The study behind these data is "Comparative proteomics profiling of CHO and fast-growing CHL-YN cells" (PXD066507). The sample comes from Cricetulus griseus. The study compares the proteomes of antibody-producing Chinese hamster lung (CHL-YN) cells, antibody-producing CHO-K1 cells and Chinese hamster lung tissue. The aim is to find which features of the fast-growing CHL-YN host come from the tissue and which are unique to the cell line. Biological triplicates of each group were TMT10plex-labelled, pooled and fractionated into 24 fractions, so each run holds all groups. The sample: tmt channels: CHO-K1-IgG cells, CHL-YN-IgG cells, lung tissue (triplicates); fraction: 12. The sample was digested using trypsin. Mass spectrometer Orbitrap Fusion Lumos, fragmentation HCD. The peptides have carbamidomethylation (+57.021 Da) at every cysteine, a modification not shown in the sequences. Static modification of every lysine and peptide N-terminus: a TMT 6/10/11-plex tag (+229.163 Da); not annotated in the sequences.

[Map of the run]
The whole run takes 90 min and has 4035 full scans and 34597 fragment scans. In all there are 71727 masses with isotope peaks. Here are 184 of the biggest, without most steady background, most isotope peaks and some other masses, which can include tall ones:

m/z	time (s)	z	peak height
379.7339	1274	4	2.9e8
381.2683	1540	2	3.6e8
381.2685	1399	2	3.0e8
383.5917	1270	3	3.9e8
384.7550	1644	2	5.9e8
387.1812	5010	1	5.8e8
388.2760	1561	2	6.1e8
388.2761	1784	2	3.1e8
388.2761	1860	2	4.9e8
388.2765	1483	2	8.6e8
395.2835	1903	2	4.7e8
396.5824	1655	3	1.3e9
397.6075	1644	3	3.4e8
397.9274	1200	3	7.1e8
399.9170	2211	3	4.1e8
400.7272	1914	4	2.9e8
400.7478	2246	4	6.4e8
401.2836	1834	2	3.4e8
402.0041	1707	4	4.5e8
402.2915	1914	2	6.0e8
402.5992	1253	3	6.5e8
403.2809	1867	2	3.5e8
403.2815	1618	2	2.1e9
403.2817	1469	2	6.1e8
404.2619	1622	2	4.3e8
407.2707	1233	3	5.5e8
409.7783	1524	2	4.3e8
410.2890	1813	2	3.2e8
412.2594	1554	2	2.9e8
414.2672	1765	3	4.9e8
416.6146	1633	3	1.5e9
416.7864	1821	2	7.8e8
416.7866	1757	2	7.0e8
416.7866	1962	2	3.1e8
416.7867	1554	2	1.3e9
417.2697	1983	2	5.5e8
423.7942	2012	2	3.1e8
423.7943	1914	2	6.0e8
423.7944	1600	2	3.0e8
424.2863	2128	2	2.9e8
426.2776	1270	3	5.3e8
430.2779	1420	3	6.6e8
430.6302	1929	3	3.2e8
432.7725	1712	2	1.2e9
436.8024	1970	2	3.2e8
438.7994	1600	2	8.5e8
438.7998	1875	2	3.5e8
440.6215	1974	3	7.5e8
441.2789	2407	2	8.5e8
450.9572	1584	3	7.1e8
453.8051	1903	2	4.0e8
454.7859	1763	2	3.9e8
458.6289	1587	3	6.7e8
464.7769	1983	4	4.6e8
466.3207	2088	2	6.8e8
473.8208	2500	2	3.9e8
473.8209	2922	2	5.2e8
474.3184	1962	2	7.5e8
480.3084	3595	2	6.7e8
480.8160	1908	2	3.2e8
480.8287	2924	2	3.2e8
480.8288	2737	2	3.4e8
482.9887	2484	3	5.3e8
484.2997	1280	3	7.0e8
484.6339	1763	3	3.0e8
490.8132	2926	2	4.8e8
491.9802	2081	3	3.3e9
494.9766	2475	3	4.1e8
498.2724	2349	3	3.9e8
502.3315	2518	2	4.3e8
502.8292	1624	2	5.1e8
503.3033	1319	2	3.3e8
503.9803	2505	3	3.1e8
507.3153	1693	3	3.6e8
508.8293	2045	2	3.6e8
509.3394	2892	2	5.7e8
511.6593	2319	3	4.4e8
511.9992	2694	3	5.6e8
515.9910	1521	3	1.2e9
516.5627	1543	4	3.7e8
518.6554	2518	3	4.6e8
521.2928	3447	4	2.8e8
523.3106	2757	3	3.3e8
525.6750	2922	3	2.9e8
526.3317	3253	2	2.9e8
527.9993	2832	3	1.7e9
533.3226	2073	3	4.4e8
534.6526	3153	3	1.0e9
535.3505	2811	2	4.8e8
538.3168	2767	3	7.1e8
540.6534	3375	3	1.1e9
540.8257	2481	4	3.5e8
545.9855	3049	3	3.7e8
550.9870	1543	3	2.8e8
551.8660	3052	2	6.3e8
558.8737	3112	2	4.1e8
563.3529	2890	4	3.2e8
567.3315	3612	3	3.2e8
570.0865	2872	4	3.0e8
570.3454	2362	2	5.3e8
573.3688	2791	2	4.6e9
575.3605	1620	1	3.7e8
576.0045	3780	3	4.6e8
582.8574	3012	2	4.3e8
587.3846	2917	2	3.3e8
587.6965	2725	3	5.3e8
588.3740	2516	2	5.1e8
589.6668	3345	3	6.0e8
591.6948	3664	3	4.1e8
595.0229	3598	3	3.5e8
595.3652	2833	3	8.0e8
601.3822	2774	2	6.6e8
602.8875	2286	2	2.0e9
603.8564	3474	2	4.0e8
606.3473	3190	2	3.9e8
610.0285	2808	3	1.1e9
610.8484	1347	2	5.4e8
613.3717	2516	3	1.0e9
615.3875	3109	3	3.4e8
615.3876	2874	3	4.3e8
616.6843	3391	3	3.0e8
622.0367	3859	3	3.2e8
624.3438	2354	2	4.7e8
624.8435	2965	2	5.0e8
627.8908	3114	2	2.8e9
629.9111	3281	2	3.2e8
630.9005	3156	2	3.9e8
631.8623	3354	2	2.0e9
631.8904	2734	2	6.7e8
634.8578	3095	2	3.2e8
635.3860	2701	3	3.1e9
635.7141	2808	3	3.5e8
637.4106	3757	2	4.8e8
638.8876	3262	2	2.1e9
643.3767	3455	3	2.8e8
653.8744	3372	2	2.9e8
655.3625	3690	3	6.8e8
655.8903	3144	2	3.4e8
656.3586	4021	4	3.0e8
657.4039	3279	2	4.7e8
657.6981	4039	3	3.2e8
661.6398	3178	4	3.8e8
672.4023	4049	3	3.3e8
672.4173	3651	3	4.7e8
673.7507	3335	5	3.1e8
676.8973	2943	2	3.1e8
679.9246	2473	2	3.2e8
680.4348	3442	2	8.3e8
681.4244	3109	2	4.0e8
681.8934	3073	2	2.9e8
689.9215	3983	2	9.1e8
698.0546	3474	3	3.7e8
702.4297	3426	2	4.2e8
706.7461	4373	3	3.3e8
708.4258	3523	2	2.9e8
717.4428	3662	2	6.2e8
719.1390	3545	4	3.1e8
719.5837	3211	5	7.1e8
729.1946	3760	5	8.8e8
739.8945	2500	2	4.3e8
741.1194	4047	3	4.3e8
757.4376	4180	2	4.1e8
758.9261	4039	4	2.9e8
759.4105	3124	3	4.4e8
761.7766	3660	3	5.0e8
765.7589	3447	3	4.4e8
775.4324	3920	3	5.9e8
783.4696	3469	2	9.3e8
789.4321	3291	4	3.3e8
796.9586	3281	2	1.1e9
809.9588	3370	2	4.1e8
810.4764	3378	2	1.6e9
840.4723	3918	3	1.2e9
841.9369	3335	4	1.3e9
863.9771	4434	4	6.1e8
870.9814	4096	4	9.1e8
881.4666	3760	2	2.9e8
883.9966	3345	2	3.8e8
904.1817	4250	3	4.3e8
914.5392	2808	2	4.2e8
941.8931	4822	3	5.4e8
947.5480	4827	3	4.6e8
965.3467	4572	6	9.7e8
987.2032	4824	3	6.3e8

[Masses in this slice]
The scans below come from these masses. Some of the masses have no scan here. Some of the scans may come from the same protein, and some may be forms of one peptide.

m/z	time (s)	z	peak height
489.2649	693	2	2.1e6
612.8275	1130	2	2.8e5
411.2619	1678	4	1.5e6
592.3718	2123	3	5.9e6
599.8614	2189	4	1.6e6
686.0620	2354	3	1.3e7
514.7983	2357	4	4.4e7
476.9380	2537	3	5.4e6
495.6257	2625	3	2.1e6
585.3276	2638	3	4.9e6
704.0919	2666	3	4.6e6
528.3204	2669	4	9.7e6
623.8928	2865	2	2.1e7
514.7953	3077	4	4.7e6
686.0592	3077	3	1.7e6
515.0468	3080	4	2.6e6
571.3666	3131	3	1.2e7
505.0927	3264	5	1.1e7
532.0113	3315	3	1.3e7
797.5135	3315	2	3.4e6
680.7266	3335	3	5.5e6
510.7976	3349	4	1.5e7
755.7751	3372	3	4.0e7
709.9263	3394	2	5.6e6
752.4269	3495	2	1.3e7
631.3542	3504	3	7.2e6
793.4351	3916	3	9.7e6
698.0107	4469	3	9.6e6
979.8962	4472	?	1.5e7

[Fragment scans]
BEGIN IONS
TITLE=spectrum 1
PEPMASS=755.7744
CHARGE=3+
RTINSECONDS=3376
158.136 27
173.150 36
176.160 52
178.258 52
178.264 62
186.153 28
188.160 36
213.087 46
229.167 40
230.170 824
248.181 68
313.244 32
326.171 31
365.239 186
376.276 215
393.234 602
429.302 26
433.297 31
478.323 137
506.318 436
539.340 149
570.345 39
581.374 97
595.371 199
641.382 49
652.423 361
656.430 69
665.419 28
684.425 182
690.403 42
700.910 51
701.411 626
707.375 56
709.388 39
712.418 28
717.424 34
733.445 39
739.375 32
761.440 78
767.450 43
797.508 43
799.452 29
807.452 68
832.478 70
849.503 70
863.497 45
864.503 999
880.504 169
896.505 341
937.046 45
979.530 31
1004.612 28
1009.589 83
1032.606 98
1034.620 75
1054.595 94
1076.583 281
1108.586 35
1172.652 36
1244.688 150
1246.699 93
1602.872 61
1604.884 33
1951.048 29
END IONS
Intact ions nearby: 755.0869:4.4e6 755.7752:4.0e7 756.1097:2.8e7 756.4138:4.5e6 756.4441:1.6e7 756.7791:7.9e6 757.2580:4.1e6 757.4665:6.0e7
Call: YLPSAAKPDPDLYK (99%)
Ions assigned: 213.087 int(PD); 230.170 whole tag; 326.171 int(PDL); 365.239 a1; 376.276 y1; 393.234 b1; 429.302 int(AK); 478.323 a2; 506.318 b2; 539.340 y2; 570.345 int(KPD); 595.371 b7 2+; 641.382 int(AKPD); 652.423 y3; 684.425 int(PSAAK); 690.403 b4; 701.411 b9 2+; 717.424 y8 2+; 733.445 a5; 761.440 b5; 767.450 y4; 807.452 b11 2+; 832.478 b6; 864.503 y5; 880.504 y12 2+; 937.046 y13 2+; 979.530 y6; 1076.583 y7

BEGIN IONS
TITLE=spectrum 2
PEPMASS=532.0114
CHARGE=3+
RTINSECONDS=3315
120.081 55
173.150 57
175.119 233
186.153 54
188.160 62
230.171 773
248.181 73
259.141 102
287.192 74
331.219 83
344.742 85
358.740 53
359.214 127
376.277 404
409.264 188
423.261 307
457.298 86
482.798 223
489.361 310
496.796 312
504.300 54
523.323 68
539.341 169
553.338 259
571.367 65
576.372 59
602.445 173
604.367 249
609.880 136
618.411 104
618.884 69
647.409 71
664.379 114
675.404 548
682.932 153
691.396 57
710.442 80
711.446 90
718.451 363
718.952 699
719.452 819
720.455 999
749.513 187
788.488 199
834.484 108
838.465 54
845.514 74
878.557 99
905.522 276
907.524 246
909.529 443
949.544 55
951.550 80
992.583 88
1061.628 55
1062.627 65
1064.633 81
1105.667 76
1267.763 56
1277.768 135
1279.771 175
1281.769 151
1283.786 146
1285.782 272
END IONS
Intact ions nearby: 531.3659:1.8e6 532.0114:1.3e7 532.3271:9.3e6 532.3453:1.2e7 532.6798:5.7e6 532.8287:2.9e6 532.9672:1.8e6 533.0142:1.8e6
Call: EKEFLLK (99%)
Ions assigned: 120.081 immonium F; 230.171 whole tag; 331.219 a1; 358.740 b2 2+; 359.214 b1; 376.277 y1; 423.261 b3 2+; 489.361 y2; 496.796 b4 2+; 553.338 b5 2+; 602.445 y3; 609.880 b6 2+; 618.411 y6 2+; 749.513 y4; 845.514 b3; 878.557 y5; 992.583 b4; 1105.667 b5
Likely also present: GIGFAITR, charge 2, m/z 532.33; its peaks: 175.119 y1; 457.298 b3; 604.367 b4; 664.379 y6; 675.404 b5; 788.488 b6

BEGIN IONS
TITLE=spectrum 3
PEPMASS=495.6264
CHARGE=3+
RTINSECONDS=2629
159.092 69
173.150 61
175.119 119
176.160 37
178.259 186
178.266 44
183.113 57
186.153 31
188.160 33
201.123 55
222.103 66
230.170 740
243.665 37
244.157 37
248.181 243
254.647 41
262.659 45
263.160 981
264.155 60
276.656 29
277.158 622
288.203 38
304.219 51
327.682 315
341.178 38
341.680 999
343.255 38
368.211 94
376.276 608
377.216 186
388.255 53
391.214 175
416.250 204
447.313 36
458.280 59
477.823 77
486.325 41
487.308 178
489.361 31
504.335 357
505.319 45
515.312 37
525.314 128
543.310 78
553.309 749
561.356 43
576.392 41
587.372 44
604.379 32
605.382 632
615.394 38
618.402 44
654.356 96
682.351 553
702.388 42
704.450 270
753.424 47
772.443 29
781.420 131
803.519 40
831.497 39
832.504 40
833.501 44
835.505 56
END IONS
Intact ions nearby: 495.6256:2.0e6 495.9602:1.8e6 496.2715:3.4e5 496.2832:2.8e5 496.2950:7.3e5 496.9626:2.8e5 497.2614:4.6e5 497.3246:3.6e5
Call: WHEVVTQK (99%)
Ions assigned: 159.092 immonium W; 183.113 int(VT-H2O); 201.123 int(VT); 230.170 whole tag; 244.157 y2-NH3 2+; 277.158 b2 2+; 341.680 b3 2+; 376.276 y1; 388.255 a1; 391.214 b4 2+; 416.250 b1; 486.325 y2-H2O; 487.308 y2-NH3; 504.335 y2; 525.314 a2; 553.309 b2; 587.372 y3-H2O; 605.382 y3; 654.356 a3; 682.351 b3; 704.450 y4; 753.424 a4; 781.420 b4; 803.519 y5

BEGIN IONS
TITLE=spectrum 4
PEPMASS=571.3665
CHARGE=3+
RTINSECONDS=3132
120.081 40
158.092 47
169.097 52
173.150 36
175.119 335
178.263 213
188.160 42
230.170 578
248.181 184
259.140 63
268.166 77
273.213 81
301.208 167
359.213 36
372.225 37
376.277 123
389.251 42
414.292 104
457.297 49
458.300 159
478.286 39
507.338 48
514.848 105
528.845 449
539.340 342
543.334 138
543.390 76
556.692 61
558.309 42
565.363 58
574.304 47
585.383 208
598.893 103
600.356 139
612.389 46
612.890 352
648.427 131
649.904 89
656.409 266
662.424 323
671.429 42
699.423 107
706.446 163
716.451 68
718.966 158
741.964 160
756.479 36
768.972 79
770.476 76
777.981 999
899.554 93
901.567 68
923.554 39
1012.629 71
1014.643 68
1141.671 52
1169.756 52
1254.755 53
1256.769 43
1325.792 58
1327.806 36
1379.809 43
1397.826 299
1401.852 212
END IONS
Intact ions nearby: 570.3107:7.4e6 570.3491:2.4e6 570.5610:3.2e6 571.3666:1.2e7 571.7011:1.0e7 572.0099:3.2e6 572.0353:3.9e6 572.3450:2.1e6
Call: ALEGVKPAVLTR (99%)
Ions assigned: 158.092 y1-NH3; 175.119 y1; 230.170 whole tag; 259.140 y2-NH3; 268.166 int(PAV); 273.213 a1; 301.208 b1; 372.225 y3-NH3; 389.251 y3; 414.292 b2; 507.338 y7 2+; 528.845 b6 2+; 543.334 b3; 565.363 prec-H2O 3+; 585.383 y9 2+; 600.356 b4; 612.890 b8 2+; 649.904 y10 2+; 656.409 y6; 662.424 b9 2+; 671.429 a5; 699.423 b5; 706.446 y11 2+; 718.966 b10 2+; 1169.756 y9

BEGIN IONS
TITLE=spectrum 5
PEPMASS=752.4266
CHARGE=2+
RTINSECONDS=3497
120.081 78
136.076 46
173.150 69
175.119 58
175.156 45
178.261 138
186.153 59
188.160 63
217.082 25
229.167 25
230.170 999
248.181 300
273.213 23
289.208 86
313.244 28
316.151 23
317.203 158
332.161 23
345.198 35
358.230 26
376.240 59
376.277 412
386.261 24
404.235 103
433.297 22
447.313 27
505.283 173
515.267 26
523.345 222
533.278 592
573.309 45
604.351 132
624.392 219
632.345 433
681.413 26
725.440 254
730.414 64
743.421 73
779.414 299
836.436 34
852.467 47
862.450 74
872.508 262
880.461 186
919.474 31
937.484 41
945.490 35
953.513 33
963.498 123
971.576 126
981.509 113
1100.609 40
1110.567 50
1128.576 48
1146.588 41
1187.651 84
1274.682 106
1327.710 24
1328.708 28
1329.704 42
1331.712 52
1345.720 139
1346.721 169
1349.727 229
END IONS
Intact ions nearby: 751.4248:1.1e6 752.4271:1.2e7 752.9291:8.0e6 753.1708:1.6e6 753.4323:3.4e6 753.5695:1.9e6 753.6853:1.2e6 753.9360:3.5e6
Call: SSEVFTTFK (99%)
Ions assigned: 120.081 immonium F; 217.082 int(SE); 230.170 whole tag; 289.208 a1; 316.151 int(SEV); 317.203 b1; 376.240 a2; 376.277 y1; 404.235 b2; 505.283 a3; 515.267 b3-H2O; 523.345 y2; 533.278 b3; 604.351 a4; 624.392 y3; 632.345 b4; 725.440 y4; 743.421 prec-H2O 2+; 779.414 b5; 852.467 a6; 862.450 b6-H2O; 872.508 y5; 880.461 b6; 953.513 a7; 963.498 b7-H2O; 971.576 y6; 981.509 b7; 1100.609 y7; 1110.567 b8-H2O; 1128.576 b8; 1187.651 y8

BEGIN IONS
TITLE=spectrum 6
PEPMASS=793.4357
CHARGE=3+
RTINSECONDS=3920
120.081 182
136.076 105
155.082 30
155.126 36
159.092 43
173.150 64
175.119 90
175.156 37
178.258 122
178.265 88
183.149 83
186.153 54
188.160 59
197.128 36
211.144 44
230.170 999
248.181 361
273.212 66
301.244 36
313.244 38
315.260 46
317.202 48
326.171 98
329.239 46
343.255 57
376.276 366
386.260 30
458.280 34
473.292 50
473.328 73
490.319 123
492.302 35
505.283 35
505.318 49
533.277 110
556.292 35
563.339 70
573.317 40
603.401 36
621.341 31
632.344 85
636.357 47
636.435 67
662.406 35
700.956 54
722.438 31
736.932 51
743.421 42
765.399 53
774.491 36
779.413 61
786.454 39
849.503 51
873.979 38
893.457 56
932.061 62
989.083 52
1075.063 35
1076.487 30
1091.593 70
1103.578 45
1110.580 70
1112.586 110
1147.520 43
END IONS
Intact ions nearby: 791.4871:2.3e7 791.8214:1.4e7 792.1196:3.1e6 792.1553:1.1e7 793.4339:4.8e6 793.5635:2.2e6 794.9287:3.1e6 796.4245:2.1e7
Compared with scan 5, the neutral mass is about 874.45 Da heavier. The peaks in common include scan 5's b1, b3, b4, b5 and y1.
Call: SSEVFTTFKQEMEK (99%)
Ions assigned: 120.081 immonium F; 230.170 whole tag; 317.202 b1; 376.276 y1; 505.283 a3; 505.318 y2; 533.277 b3; 632.344 b4; 636.357 y3; 743.421 b9 2+; 765.399 y4; 779.413 b5; 873.979 y10 2+; 893.457 y5

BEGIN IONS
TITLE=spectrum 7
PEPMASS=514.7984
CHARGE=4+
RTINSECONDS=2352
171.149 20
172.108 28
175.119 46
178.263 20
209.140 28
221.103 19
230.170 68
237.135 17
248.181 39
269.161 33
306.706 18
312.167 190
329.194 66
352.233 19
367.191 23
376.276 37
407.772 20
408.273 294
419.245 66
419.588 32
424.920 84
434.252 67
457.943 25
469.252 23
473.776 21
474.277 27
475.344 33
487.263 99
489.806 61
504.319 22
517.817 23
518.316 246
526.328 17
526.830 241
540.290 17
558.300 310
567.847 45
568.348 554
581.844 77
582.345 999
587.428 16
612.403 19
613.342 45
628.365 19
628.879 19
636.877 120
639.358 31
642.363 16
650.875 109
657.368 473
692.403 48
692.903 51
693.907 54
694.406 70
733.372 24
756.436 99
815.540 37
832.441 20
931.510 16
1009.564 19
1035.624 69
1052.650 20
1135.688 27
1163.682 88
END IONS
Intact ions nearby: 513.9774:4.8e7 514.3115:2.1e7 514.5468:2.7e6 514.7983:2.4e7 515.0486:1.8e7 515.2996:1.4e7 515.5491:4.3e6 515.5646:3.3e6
Call: KLDYGQHVVAGTPGR (99%)
Ions assigned: 175.119 y1; 209.140 int(HV-CO); 230.170 whole tag; 237.135 int(HV); 312.167 y3-NH3; 329.194 y3; 408.273 b3 2+; 434.252 b7 3+; 469.252 y5-H2O; 487.263 y5; 489.806 b4 2+; 518.316 b5 2+; 540.290 y6-H2O; 558.300 y6; 582.345 b6 2+; 587.428 b1; 639.358 y7-H2O; 642.363 b7-NH3 2+; 650.875 b7 2+; 657.368 y7; 756.436 y8; 815.540 b3; 1035.624 b5; 1135.688 a6; 1163.682 b6

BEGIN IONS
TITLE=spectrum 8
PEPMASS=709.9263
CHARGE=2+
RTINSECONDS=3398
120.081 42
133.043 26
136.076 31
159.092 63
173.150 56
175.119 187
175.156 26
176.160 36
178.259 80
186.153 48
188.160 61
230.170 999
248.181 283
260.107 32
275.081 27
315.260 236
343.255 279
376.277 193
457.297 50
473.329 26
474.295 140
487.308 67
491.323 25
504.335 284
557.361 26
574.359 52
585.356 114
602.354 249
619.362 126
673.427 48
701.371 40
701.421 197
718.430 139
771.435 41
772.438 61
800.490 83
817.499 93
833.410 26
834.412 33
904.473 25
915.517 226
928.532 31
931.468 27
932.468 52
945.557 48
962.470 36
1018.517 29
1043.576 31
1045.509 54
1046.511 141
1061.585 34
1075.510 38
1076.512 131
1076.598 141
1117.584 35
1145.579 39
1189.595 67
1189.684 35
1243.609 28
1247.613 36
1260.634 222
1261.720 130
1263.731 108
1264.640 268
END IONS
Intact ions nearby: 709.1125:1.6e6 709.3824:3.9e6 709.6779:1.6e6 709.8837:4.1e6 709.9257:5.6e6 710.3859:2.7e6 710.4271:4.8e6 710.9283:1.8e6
Call: IMQVVDQK (99%)
Ions assigned: 230.170 whole tag; 315.260 a1; 343.255 b1; 376.277 y1; 474.295 b2; 487.308 y2-NH3; 504.335 y2; 574.359 a3; 602.354 b3; 619.362 y3; 673.427 a4; 701.421 b4; 718.430 y4; 800.490 b5; 817.499 y5; 915.517 b6; 928.532 y6-NH3; 945.557 y6; 1043.576 b7; 1076.598 y7
Likely also present: LNQWCNVVR, charge 2, m/z 709.38; its peaks: 175.119 y1; 457.297 b2; 585.356 b3; 771.435 b4; 833.410 y6; 931.468 b5; 1045.509 b6; 1075.510 y8

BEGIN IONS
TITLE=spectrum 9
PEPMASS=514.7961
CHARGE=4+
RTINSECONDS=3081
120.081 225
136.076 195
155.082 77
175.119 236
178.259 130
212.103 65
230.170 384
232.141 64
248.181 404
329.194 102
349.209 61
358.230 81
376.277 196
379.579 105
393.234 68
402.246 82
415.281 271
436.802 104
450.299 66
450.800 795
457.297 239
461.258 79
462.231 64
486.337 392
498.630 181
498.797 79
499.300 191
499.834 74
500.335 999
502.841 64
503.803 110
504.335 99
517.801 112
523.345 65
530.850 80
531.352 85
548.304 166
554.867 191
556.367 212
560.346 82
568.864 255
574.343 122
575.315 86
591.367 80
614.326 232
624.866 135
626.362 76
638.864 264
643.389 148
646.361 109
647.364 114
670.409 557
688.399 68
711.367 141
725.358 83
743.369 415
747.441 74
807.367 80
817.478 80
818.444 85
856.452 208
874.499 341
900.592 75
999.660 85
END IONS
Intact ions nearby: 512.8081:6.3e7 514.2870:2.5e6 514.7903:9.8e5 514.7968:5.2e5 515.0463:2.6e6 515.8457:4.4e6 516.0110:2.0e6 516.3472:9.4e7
Call: LKEAVHLEDLQM(ox)R (99%)
Ions assigned: 175.119 y1; 230.170 whole tag; 379.579 b6 3+; 415.281 b3 2+; 450.800 b4 2+; 498.630 b9 3+; 498.797 prec-CH4SO 4+; 499.300 y4-CH4SO; 500.335 b5 2+; 560.346 b6-NH3 2+; 568.864 b6 2+; 614.326 y5-CH4SO; 743.369 y6-CH4SO; 747.441 b9 2+; 807.367 y6; 856.452 y7-CH4SO; 900.592 b4; 999.660 b5

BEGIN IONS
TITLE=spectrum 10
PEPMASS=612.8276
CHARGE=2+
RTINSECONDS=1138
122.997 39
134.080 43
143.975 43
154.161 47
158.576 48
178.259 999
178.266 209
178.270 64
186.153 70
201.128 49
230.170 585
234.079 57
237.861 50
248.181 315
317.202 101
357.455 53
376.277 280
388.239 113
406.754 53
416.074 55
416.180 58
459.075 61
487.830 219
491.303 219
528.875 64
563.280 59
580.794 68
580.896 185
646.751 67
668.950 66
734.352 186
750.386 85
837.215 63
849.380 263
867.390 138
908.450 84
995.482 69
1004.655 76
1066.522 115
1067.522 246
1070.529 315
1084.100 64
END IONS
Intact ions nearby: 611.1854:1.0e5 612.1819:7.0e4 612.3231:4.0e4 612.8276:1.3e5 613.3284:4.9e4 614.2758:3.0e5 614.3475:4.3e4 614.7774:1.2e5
Call: SASGSDDK (99%)
Ions assigned: 230.170 whole tag; 317.202 b1; 376.277 y1; 388.239 b2; 491.303 y2; 734.352 b6; 750.386 y5; 849.380 b7; 908.450 y7

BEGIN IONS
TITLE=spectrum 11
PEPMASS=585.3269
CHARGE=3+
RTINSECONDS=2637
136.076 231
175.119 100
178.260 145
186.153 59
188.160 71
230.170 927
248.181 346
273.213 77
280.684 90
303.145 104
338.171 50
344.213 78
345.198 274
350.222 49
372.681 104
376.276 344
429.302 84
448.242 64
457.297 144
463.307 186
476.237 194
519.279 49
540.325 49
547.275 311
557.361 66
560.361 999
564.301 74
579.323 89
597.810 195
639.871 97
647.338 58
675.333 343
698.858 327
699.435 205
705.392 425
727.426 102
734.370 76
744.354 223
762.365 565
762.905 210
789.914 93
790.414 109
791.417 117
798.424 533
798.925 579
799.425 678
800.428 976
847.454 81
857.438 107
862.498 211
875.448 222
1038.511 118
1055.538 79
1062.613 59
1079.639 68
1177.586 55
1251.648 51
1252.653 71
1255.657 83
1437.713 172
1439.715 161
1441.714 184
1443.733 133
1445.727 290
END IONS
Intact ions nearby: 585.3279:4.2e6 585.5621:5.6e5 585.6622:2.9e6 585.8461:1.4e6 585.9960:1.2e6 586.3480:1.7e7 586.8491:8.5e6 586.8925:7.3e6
Call: DMAQSIYRPSK (99%)
Ions assigned: 136.076 immonium Y; 230.170 whole tag; 280.684 y3 2+; 345.198 b1; 350.222 y4-NH3 2+; 376.276 y1; 448.242 a2; 463.307 y2; 476.237 b2; 519.279 a3; 540.325 y7 2+; 547.275 b3; 560.361 y3; 579.323 prec-H2O 3+; 597.810 b8 2+; 639.871 y9 2+; 647.338 a4; 675.333 b4; 699.435 y4-NH3; 705.392 y10 2+; 734.370 a5; 744.354 b5-H2O; 762.365 b5; 847.454 a6; 857.438 b6-H2O; 862.498 y5-NH3; 875.448 b6; 1038.511 b7; 1062.613 y7-NH3; 1079.639 y7; 1177.586 b8-NH3

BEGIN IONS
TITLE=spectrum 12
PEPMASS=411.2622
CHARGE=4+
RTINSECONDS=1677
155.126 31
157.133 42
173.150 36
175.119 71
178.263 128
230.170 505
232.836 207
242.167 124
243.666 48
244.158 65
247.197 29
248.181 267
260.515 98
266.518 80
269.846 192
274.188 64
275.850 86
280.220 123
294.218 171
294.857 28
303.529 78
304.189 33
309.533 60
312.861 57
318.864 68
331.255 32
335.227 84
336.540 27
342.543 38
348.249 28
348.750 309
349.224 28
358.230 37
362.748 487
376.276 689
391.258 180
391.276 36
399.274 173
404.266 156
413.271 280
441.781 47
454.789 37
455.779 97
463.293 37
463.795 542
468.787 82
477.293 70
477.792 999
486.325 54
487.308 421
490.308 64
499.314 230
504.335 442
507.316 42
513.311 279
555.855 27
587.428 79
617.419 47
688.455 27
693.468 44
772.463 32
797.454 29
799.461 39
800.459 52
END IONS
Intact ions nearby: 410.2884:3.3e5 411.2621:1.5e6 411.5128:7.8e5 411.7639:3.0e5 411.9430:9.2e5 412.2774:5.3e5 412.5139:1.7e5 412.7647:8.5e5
Call: KHTEALQK (99%)
Ions assigned: 230.170 whole tag; 242.167 b2 3+; 244.158 y2-NH3 2+; 275.850 b3 3+; 294.218 b1 2+; 318.864 b4 3+; 342.543 b5 3+; 362.748 b2 2+; 376.276 y1; 404.266 b3-H2O 2+; 413.271 b3 2+; 468.787 b4-H2O 2+; 477.792 b4 2+; 486.325 y2-H2O; 487.308 y2-NH3; 504.335 y2; 513.311 b5 2+; 587.428 b1; 617.419 y3; 688.455 y4

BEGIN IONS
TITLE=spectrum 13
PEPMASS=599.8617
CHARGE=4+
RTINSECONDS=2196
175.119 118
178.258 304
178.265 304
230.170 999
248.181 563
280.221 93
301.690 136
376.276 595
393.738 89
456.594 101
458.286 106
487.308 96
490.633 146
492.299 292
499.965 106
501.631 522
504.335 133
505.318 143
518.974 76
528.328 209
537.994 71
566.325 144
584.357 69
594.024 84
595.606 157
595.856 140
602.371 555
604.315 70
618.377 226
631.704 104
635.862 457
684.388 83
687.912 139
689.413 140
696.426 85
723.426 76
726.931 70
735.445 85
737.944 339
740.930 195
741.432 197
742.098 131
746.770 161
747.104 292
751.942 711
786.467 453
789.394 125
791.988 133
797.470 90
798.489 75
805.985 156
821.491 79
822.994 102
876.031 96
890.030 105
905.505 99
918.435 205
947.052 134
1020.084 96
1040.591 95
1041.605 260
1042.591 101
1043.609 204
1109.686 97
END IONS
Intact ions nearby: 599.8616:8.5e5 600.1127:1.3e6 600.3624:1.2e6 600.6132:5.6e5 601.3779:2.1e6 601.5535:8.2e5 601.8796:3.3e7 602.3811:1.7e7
Call: KQAESERPILPANQK (99%)
Ions assigned: 230.170 whole tag; 376.276 y1; 393.738 y5 2+; 458.286 b4 2+; 487.308 y2-NH3; 499.965 b9 3+; 504.335 y2; 566.325 b6 2+; 595.606 prec-NH3 4+; 595.856 prec-NH3 4+ isotope; 618.377 y3; 631.704 b13 3+; 635.862 b7-NH3 2+; 684.388 b8-NH3 2+; 689.413 y4; 740.930 b9-NH3 2+; 741.432 y11 2+; 786.467 y5; 797.470 b10-NH3 2+; 805.985 b10 2+; 890.030 b12 2+; 905.505 y14 2+; 947.052 b13 2+; 1109.686 y8

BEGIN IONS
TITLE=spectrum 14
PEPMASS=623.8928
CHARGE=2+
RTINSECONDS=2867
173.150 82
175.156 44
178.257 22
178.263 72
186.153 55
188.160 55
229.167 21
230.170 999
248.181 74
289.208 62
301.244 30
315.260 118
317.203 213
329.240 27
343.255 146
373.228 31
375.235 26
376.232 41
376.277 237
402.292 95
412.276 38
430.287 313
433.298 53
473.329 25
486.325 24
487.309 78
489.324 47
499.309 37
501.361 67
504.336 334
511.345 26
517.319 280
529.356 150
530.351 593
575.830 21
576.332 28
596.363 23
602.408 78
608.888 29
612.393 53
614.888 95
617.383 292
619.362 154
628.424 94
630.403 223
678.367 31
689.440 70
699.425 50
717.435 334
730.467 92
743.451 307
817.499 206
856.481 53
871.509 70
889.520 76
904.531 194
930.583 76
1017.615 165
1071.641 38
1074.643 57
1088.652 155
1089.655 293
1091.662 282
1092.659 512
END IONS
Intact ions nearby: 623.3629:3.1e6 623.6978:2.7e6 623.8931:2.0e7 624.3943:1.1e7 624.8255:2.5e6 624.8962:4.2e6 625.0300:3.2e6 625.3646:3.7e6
Call: LSVVDQK (99%)
Ions assigned: 230.170 whole tag; 315.260 a1; 343.255 b1; 376.277 y1; 402.292 a2; 412.276 b2-H2O; 430.287 b2; 486.325 y2-H2O; 487.309 y2-NH3; 501.361 a3; 504.336 y2; 511.345 b3-H2O; 529.356 b3; 614.888 prec-H2O 2+; 619.362 y3; 628.424 b4; 743.451 b5; 817.499 y5; 871.509 b6; 904.531 y6

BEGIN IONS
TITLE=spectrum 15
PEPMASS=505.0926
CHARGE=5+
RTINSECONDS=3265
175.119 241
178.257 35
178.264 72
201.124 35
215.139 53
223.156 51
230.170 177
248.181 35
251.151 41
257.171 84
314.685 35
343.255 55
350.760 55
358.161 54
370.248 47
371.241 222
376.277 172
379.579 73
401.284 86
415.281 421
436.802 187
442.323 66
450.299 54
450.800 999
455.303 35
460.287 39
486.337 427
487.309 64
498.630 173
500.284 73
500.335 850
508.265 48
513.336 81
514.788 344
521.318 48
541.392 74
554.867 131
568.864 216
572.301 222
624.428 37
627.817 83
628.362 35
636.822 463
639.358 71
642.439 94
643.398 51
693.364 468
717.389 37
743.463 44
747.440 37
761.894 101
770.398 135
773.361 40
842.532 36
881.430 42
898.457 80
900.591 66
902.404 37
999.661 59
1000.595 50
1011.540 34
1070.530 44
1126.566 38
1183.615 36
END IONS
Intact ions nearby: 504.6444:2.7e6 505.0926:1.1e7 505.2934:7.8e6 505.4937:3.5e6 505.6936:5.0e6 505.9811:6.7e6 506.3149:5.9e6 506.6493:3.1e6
Against scan 9, the neutral mass is about 465.27 Da heavier. Recurring here: scan 9's b4 2+, b5, b5 2+, b6 2+, b6 3+, b9 2+, b9 3+ and y1.
Call: LKEAVHLEDLQMREPVR (99%)
Ions assigned: 175.119 y1; 223.156 int(HL-CO); 230.170 whole tag; 251.151 int(HL); 343.255 b1; 350.760 b2 2+; 358.161 int(LED); 371.241 y3; 379.579 b6 3+; 415.281 b3 2+; 450.800 b4 2+; 460.287 b8 3+; 487.309 int(KE); 498.630 b9 3+; 500.284 y4; 500.335 b5 2+; 508.265 y12 3+; 514.788 y8 2+; 568.864 b6 2+; 572.301 y9 2+; 627.817 y10-H2O 2+; 636.822 y10 2+; 639.358 y5-NH3; 693.364 y11 2+; 747.440 b9 2+; 761.894 y12 2+; 770.398 y6-NH3; 898.457 y7-NH3; 900.591 b4; 999.661 b5; 1011.540 y8-NH3; 1126.566 y9-NH3

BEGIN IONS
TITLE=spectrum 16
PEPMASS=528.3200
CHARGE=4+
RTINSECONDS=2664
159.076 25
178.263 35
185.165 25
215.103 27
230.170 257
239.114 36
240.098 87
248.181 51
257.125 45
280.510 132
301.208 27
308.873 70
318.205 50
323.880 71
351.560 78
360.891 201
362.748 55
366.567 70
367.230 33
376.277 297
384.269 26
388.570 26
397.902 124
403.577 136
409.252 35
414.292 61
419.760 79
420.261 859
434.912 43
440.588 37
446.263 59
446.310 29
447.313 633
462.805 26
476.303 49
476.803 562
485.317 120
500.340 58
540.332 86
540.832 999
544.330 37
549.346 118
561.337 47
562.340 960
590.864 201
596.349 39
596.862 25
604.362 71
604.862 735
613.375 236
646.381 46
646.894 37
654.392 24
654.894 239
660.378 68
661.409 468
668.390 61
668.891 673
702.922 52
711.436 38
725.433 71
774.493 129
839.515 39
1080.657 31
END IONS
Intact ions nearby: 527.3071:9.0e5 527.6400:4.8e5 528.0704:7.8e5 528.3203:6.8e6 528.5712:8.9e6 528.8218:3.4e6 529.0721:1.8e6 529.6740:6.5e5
Call: HKDLQQQLVDAK (99%)
Ions assigned: 215.103 int(VD); 230.170 whole tag; 257.125 int(QQ); 280.510 b3 3+; 318.205 b4 3+; 360.891 b5 3+; 362.748 b2 2+; 367.230 b1; 376.277 y1; 403.577 b6 3+; 420.261 b3 2+; 446.263 b7 3+; 447.313 y2; 476.803 b4 2+; 540.832 b5 2+; 544.330 y3-H2O; 562.340 y3; 596.349 b6-NH3 2+; 604.862 b6 2+; 660.378 b7-NH3 2+; 661.409 y4; 668.891 b7 2+; 725.433 b8 2+; 774.493 y5; 839.515 b3; 1080.657 b5

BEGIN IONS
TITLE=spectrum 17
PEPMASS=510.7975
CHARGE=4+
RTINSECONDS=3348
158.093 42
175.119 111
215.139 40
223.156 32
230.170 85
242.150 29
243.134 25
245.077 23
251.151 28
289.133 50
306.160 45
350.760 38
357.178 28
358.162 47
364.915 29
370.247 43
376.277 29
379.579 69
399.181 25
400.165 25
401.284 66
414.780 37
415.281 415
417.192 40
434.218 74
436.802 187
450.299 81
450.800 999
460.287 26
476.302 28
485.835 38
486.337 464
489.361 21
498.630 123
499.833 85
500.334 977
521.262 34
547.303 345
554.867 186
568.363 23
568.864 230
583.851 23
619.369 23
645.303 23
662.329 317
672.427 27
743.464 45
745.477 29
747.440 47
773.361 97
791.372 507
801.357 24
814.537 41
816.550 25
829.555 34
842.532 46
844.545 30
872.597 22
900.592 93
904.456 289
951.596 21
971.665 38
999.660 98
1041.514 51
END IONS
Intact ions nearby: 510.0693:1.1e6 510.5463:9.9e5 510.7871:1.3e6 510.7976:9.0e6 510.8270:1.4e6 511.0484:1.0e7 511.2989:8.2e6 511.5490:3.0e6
Compared with scan 9, the neutral mass is about 15.99 Da lighter. The peaks in common include scan 9's b4 2+, b5, b5 2+, b6 2+, b6 3+, b9 2+, b9 3+ and y1. Shifted by that mass: that scan's y6 to 791.372.
Call: LKEAVHLEDLQMR (99%)
Ions assigned: 158.093 y1-NH3; 175.119 y1; 215.139 int(LE-CO); 223.156 int(HL-CO); 230.170 whole tag; 242.150 int(LQ); 243.134 int(LE); 245.077 int(ED); 251.151 int(HL); 289.133 y2-NH3; 306.160 y2; 350.760 b2 2+; 357.178 int(DLQ); 358.162 int(LED); 379.579 b6 3+; 415.281 b3 2+; 417.192 y3-NH3; 434.218 y3; 450.800 b4 2+; 460.287 b8 3+; 498.630 b9 3+; 500.334 b5 2+; 521.262 y8 2+; 547.303 y4; 568.864 b6 2+; 645.303 y5-NH3; 662.329 y5; 747.440 b9 2+; 773.361 y6-H2O; 791.372 y6; 829.555 b3; 872.597 a4; 900.592 b4; 904.456 y7; 971.665 a5; 999.660 b5; 1041.514 y8

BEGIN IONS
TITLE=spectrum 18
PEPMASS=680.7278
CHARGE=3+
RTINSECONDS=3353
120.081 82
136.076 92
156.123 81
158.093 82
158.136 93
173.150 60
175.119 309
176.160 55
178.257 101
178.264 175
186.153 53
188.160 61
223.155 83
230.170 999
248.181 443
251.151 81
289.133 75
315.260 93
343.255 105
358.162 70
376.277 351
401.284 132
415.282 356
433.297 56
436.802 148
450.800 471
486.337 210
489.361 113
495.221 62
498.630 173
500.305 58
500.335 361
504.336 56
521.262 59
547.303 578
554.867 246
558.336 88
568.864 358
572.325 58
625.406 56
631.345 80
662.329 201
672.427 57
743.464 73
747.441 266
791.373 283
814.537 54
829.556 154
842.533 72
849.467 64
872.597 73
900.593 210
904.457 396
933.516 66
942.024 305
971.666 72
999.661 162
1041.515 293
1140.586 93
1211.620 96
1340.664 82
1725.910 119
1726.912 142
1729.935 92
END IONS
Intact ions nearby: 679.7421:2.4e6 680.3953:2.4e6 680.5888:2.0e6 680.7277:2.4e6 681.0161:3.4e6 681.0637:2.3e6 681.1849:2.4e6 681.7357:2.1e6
The same neutral mass as scan 17, in a different charge state and at about the same time. Shared peaks include that scan's b9 2+, y1, y4, y5, y6, y7, y8 and y8 2+.
Call: LKEAVHLEDLQMR (99%)
Ions assigned: 158.093 y1-NH3; 175.119 y1; 223.155 int(HL-CO); 230.170 whole tag; 251.151 int(HL); 289.133 y2-NH3; 315.260 a1; 343.255 b1; 358.162 int(LED); 415.282 b3 2+; 450.800 b4 2+; 495.221 int(HLED); 500.335 b5 2+; 521.262 y8 2+; 547.303 y4; 568.864 b6 2+; 625.406 b7 2+; 662.329 y5; 747.441 b9 2+; 791.373 y6; 829.556 b3; 849.467 y12 2+; 872.597 a4; 900.593 b4; 904.457 y7; 971.666 a5; 999.661 b5; 1041.515 y8; 1140.586 y9; 1211.620 y10; 1340.664 y11

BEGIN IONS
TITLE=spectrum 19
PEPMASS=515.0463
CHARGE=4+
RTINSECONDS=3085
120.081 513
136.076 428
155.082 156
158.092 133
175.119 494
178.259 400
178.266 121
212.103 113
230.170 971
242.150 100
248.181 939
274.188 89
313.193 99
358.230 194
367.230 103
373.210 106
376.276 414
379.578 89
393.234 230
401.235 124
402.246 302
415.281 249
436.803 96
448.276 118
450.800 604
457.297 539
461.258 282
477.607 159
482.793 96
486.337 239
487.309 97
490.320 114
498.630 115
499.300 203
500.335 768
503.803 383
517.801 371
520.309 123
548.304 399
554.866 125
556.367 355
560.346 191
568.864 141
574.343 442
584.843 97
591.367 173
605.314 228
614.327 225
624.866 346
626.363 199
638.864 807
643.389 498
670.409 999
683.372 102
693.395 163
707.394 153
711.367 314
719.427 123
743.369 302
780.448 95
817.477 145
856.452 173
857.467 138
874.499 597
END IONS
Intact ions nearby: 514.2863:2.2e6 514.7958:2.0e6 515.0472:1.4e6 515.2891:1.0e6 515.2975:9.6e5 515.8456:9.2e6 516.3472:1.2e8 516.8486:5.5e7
Call: LKEAVHLEDLQM(ox)R selected as M+1 (98%)
Ions assigned: 158.092 y1-NH3; 175.119 y1; 230.170 whole tag; 379.578 b6 3+; 415.281 b3 2+; 450.800 b4 2+; 498.630 b9 3+; 499.300 y4-CH4SO; 500.335 b5 2+; 560.346 b6-NH3 2+; 568.864 b6 2+; 614.327 y5-CH4SO; 743.369 y6-CH4SO; 856.452 y7-CH4SO; 857.467 y12 2+

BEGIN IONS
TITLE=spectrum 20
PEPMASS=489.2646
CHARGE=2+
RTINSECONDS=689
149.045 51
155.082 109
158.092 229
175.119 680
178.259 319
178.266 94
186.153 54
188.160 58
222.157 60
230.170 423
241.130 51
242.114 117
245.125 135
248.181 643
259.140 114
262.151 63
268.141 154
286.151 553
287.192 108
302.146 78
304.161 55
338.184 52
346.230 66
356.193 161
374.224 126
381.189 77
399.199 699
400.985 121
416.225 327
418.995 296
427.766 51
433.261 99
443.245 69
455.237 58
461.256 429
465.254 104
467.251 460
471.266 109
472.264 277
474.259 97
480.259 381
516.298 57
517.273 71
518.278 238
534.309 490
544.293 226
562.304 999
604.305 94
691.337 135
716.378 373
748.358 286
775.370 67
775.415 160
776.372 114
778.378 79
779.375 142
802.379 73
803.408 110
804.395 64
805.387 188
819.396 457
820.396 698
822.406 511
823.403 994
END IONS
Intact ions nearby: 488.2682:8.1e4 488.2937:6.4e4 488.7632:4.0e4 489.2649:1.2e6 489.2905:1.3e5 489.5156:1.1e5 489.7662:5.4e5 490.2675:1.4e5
Call: GSSTPGSR (99%)
Ions assigned: 158.092 y1-NH3; 175.119 y1; 230.170 whole tag; 242.114 int(PGS); 245.125 y2-NH3; 259.140 y5 2+; 262.151 y2; 287.192 b1; 302.146 y3-NH3; 346.230 a2; 374.224 b2; 399.199 y4-NH3; 416.225 y4; 433.261 a3; 443.245 b3-H2O; 461.256 b3; 480.259 prec-H2O 2+; 517.273 y5; 534.309 a4; 544.293 b4-H2O; 562.304 b4; 604.305 y6; 691.337 y7; 716.378 b6; 775.415 a7; 803.408 b7

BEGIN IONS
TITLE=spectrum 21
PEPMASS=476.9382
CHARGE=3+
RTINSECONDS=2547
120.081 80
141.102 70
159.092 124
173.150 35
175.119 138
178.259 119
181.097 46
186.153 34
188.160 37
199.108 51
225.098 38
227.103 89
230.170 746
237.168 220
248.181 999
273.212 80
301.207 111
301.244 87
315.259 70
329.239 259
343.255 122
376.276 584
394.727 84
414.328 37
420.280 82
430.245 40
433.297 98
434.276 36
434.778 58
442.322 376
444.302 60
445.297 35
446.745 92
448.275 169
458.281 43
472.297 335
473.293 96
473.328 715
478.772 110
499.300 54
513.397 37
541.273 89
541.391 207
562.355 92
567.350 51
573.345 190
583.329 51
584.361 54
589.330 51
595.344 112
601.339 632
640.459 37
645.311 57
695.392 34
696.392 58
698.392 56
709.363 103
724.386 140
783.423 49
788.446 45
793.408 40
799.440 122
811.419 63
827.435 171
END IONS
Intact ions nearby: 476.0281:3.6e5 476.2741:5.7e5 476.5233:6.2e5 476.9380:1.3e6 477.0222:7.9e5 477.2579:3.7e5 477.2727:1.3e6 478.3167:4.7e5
Call: LEEPEEPK (99%)
Ions assigned: 230.170 whole tag; 237.168 y2 2+; 315.259 a1; 343.255 b1; 376.276 y1; 444.302 a2; 472.297 b2; 473.328 y2; 573.345 a3; 583.329 b3-H2O; 584.361 y3-H2O; 601.339 b3; 698.392 b4; 799.440 a5; 827.435 b5

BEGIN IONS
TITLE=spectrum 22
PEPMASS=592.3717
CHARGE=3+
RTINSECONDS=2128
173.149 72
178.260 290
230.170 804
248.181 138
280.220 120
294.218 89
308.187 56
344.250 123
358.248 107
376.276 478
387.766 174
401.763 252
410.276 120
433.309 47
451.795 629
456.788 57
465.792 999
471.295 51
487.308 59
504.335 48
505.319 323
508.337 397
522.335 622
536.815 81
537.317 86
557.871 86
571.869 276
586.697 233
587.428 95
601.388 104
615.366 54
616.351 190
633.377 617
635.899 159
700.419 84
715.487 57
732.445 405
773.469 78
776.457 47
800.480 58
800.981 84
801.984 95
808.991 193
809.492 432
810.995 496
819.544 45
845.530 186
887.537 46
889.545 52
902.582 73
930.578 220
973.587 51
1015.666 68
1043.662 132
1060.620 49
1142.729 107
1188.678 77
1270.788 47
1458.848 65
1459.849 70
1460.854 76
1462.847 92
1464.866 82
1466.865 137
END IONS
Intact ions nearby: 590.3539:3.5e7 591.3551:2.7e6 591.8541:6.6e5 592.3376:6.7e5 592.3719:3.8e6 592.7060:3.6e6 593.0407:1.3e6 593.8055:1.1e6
Call: KQSQLVQEK (99%)
Ions assigned: 230.170 whole tag; 294.218 b1 2+; 308.187 y3-H2O 2+; 358.248 b2 2+; 376.276 y1; 401.763 b3 2+; 456.788 b4-H2O 2+; 465.792 b4 2+; 487.308 y2-H2O; 505.319 y2; 522.335 b5 2+; 571.869 b6 2+; 586.697 prec-NH3 3+; 587.428 b1; 615.366 y3-H2O; 616.351 y3-NH3; 633.377 y3; 635.899 b7 2+; 700.419 b8 2+; 715.487 b2; 732.445 y4; 845.530 y5; 902.582 a4; 930.578 b4; 973.587 y6; 1015.666 a5; 1043.662 b5; 1060.620 y7; 1142.729 b6; 1188.678 y8; 1270.788 b7

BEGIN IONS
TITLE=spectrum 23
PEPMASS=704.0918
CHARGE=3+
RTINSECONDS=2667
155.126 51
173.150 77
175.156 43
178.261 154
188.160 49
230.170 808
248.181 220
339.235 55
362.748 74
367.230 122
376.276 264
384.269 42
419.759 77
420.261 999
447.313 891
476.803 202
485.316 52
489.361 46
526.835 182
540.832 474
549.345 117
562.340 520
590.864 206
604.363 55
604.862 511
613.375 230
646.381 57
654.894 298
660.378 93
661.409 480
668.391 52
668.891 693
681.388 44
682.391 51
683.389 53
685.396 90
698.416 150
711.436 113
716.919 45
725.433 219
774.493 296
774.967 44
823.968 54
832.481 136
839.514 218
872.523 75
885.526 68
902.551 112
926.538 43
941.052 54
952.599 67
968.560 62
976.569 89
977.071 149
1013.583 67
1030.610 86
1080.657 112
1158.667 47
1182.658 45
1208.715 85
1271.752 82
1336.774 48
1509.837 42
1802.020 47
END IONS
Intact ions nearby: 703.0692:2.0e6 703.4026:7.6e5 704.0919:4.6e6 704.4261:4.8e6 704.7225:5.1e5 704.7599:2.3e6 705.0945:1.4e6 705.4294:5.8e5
The same neutral mass as scan 16, at another charge and at about the same time. The peaks in common include that scan's b6 2+, b7 2+, b8 2+, y1, y2, y3, y4 and y5.
Call: HKDLQQQLVDAK (99%)
Ions assigned: 230.170 whole tag; 339.235 a1; 362.748 b2 2+; 367.230 b1; 376.276 y1; 420.261 b3 2+; 447.313 y2; 476.803 b4 2+; 540.832 b5 2+; 562.340 y3; 604.862 b6 2+; 660.378 b7-NH3 2+; 661.409 y4; 668.891 b7 2+; 698.416 prec-NH3 3+; 716.919 b8-NH3 2+; 725.433 b8 2+; 774.493 y5; 774.967 b9 2+; 823.968 b10-NH3 2+; 832.481 b10 2+; 839.514 b3; 872.523 y11 2+; 885.526 y6-NH3; 902.551 y6; 952.599 b4; 1013.583 y7-NH3; 1030.610 y7; 1080.657 b5; 1158.667 y8; 1208.715 b6; 1271.752 y9; 1336.774 b7

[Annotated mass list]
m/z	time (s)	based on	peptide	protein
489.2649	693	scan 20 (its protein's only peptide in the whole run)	GSSTPGSR	DENN domain-containing protein 5A (A0A061I771) (rests on one peptide)
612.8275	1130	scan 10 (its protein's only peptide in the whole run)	SASGSDDK	Med13 (rests on one peptide)
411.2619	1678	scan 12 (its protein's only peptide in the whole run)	KHTEALQK	Nfatc2ip (rests on one peptide)
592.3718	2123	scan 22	KQSQLVQEK	Txlna
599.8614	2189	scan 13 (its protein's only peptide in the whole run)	KQAESERPILPANQK	Dgcr8 (rests on one peptide)
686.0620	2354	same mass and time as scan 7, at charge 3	KLDYGQHVVAGTPGR	Eif4a3
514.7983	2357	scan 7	KLDYGQHVVAGTPGR	Eif4a3
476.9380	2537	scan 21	LEEPEEPK	Eif3j
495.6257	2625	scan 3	WHEVVTQK	Asah1
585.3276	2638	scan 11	DMAQSIYRPSK	Snw1
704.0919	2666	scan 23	HKDLQQQLVDAK	Txlna
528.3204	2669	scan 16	HKDLQQQLVDAK	Txlna
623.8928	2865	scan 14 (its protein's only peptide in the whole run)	LSVVDQK	Utp3 (rests on one peptide)
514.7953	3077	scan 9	LKEAVHLEDLQM(ox)R	Slc4a1
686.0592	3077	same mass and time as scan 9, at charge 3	LKEAVHLEDLQM(ox)R	Slc4a1
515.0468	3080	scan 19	LKEAVHLEDLQM(ox)R selected as M+1	Slc4a1
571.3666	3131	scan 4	ALEGVKPAVLTR	Slc4a1
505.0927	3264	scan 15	LKEAVHLEDLQMREPVR	Slc4a1
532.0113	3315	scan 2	EKEFLLK	Txlna
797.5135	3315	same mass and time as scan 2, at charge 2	EKEFLLK	Txlna
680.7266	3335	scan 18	LKEAVHLEDLQMR	Slc4a1
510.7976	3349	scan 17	LKEAVHLEDLQMR	Slc4a1
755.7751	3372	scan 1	YLPSAAKPDPDLYK	Slc4a1
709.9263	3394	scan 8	IMQVVDQK	Asah1
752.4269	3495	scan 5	SSEVFTTFK	Txlna
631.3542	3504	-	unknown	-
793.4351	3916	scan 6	SSEVFTTFKQEMEK	Txlna
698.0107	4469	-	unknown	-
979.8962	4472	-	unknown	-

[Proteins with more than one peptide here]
- Scans 1, 4, 9, 15, 17, 18 and 19: 4 peptides of Anion exchange protein (Slc4a1, A0A8C2NAJ7). These scans cover residues 183-194, 255-271 and 355-368 of its 919 residues.
- Scans 2, 5, 6, 16, 22 and 23: 5 peptides of Alpha-taxilin (Txlna, G3H949). These scans cover residues 216-224, 329-340, 358-364 and 404-417 of its 557 residues.
- Scans 3 and 8: 2 peptides of Acid ceramidase (Asah1, A0A9J7EZ11). These scans cover residues 117-124 and 148-155 of its 450 residues.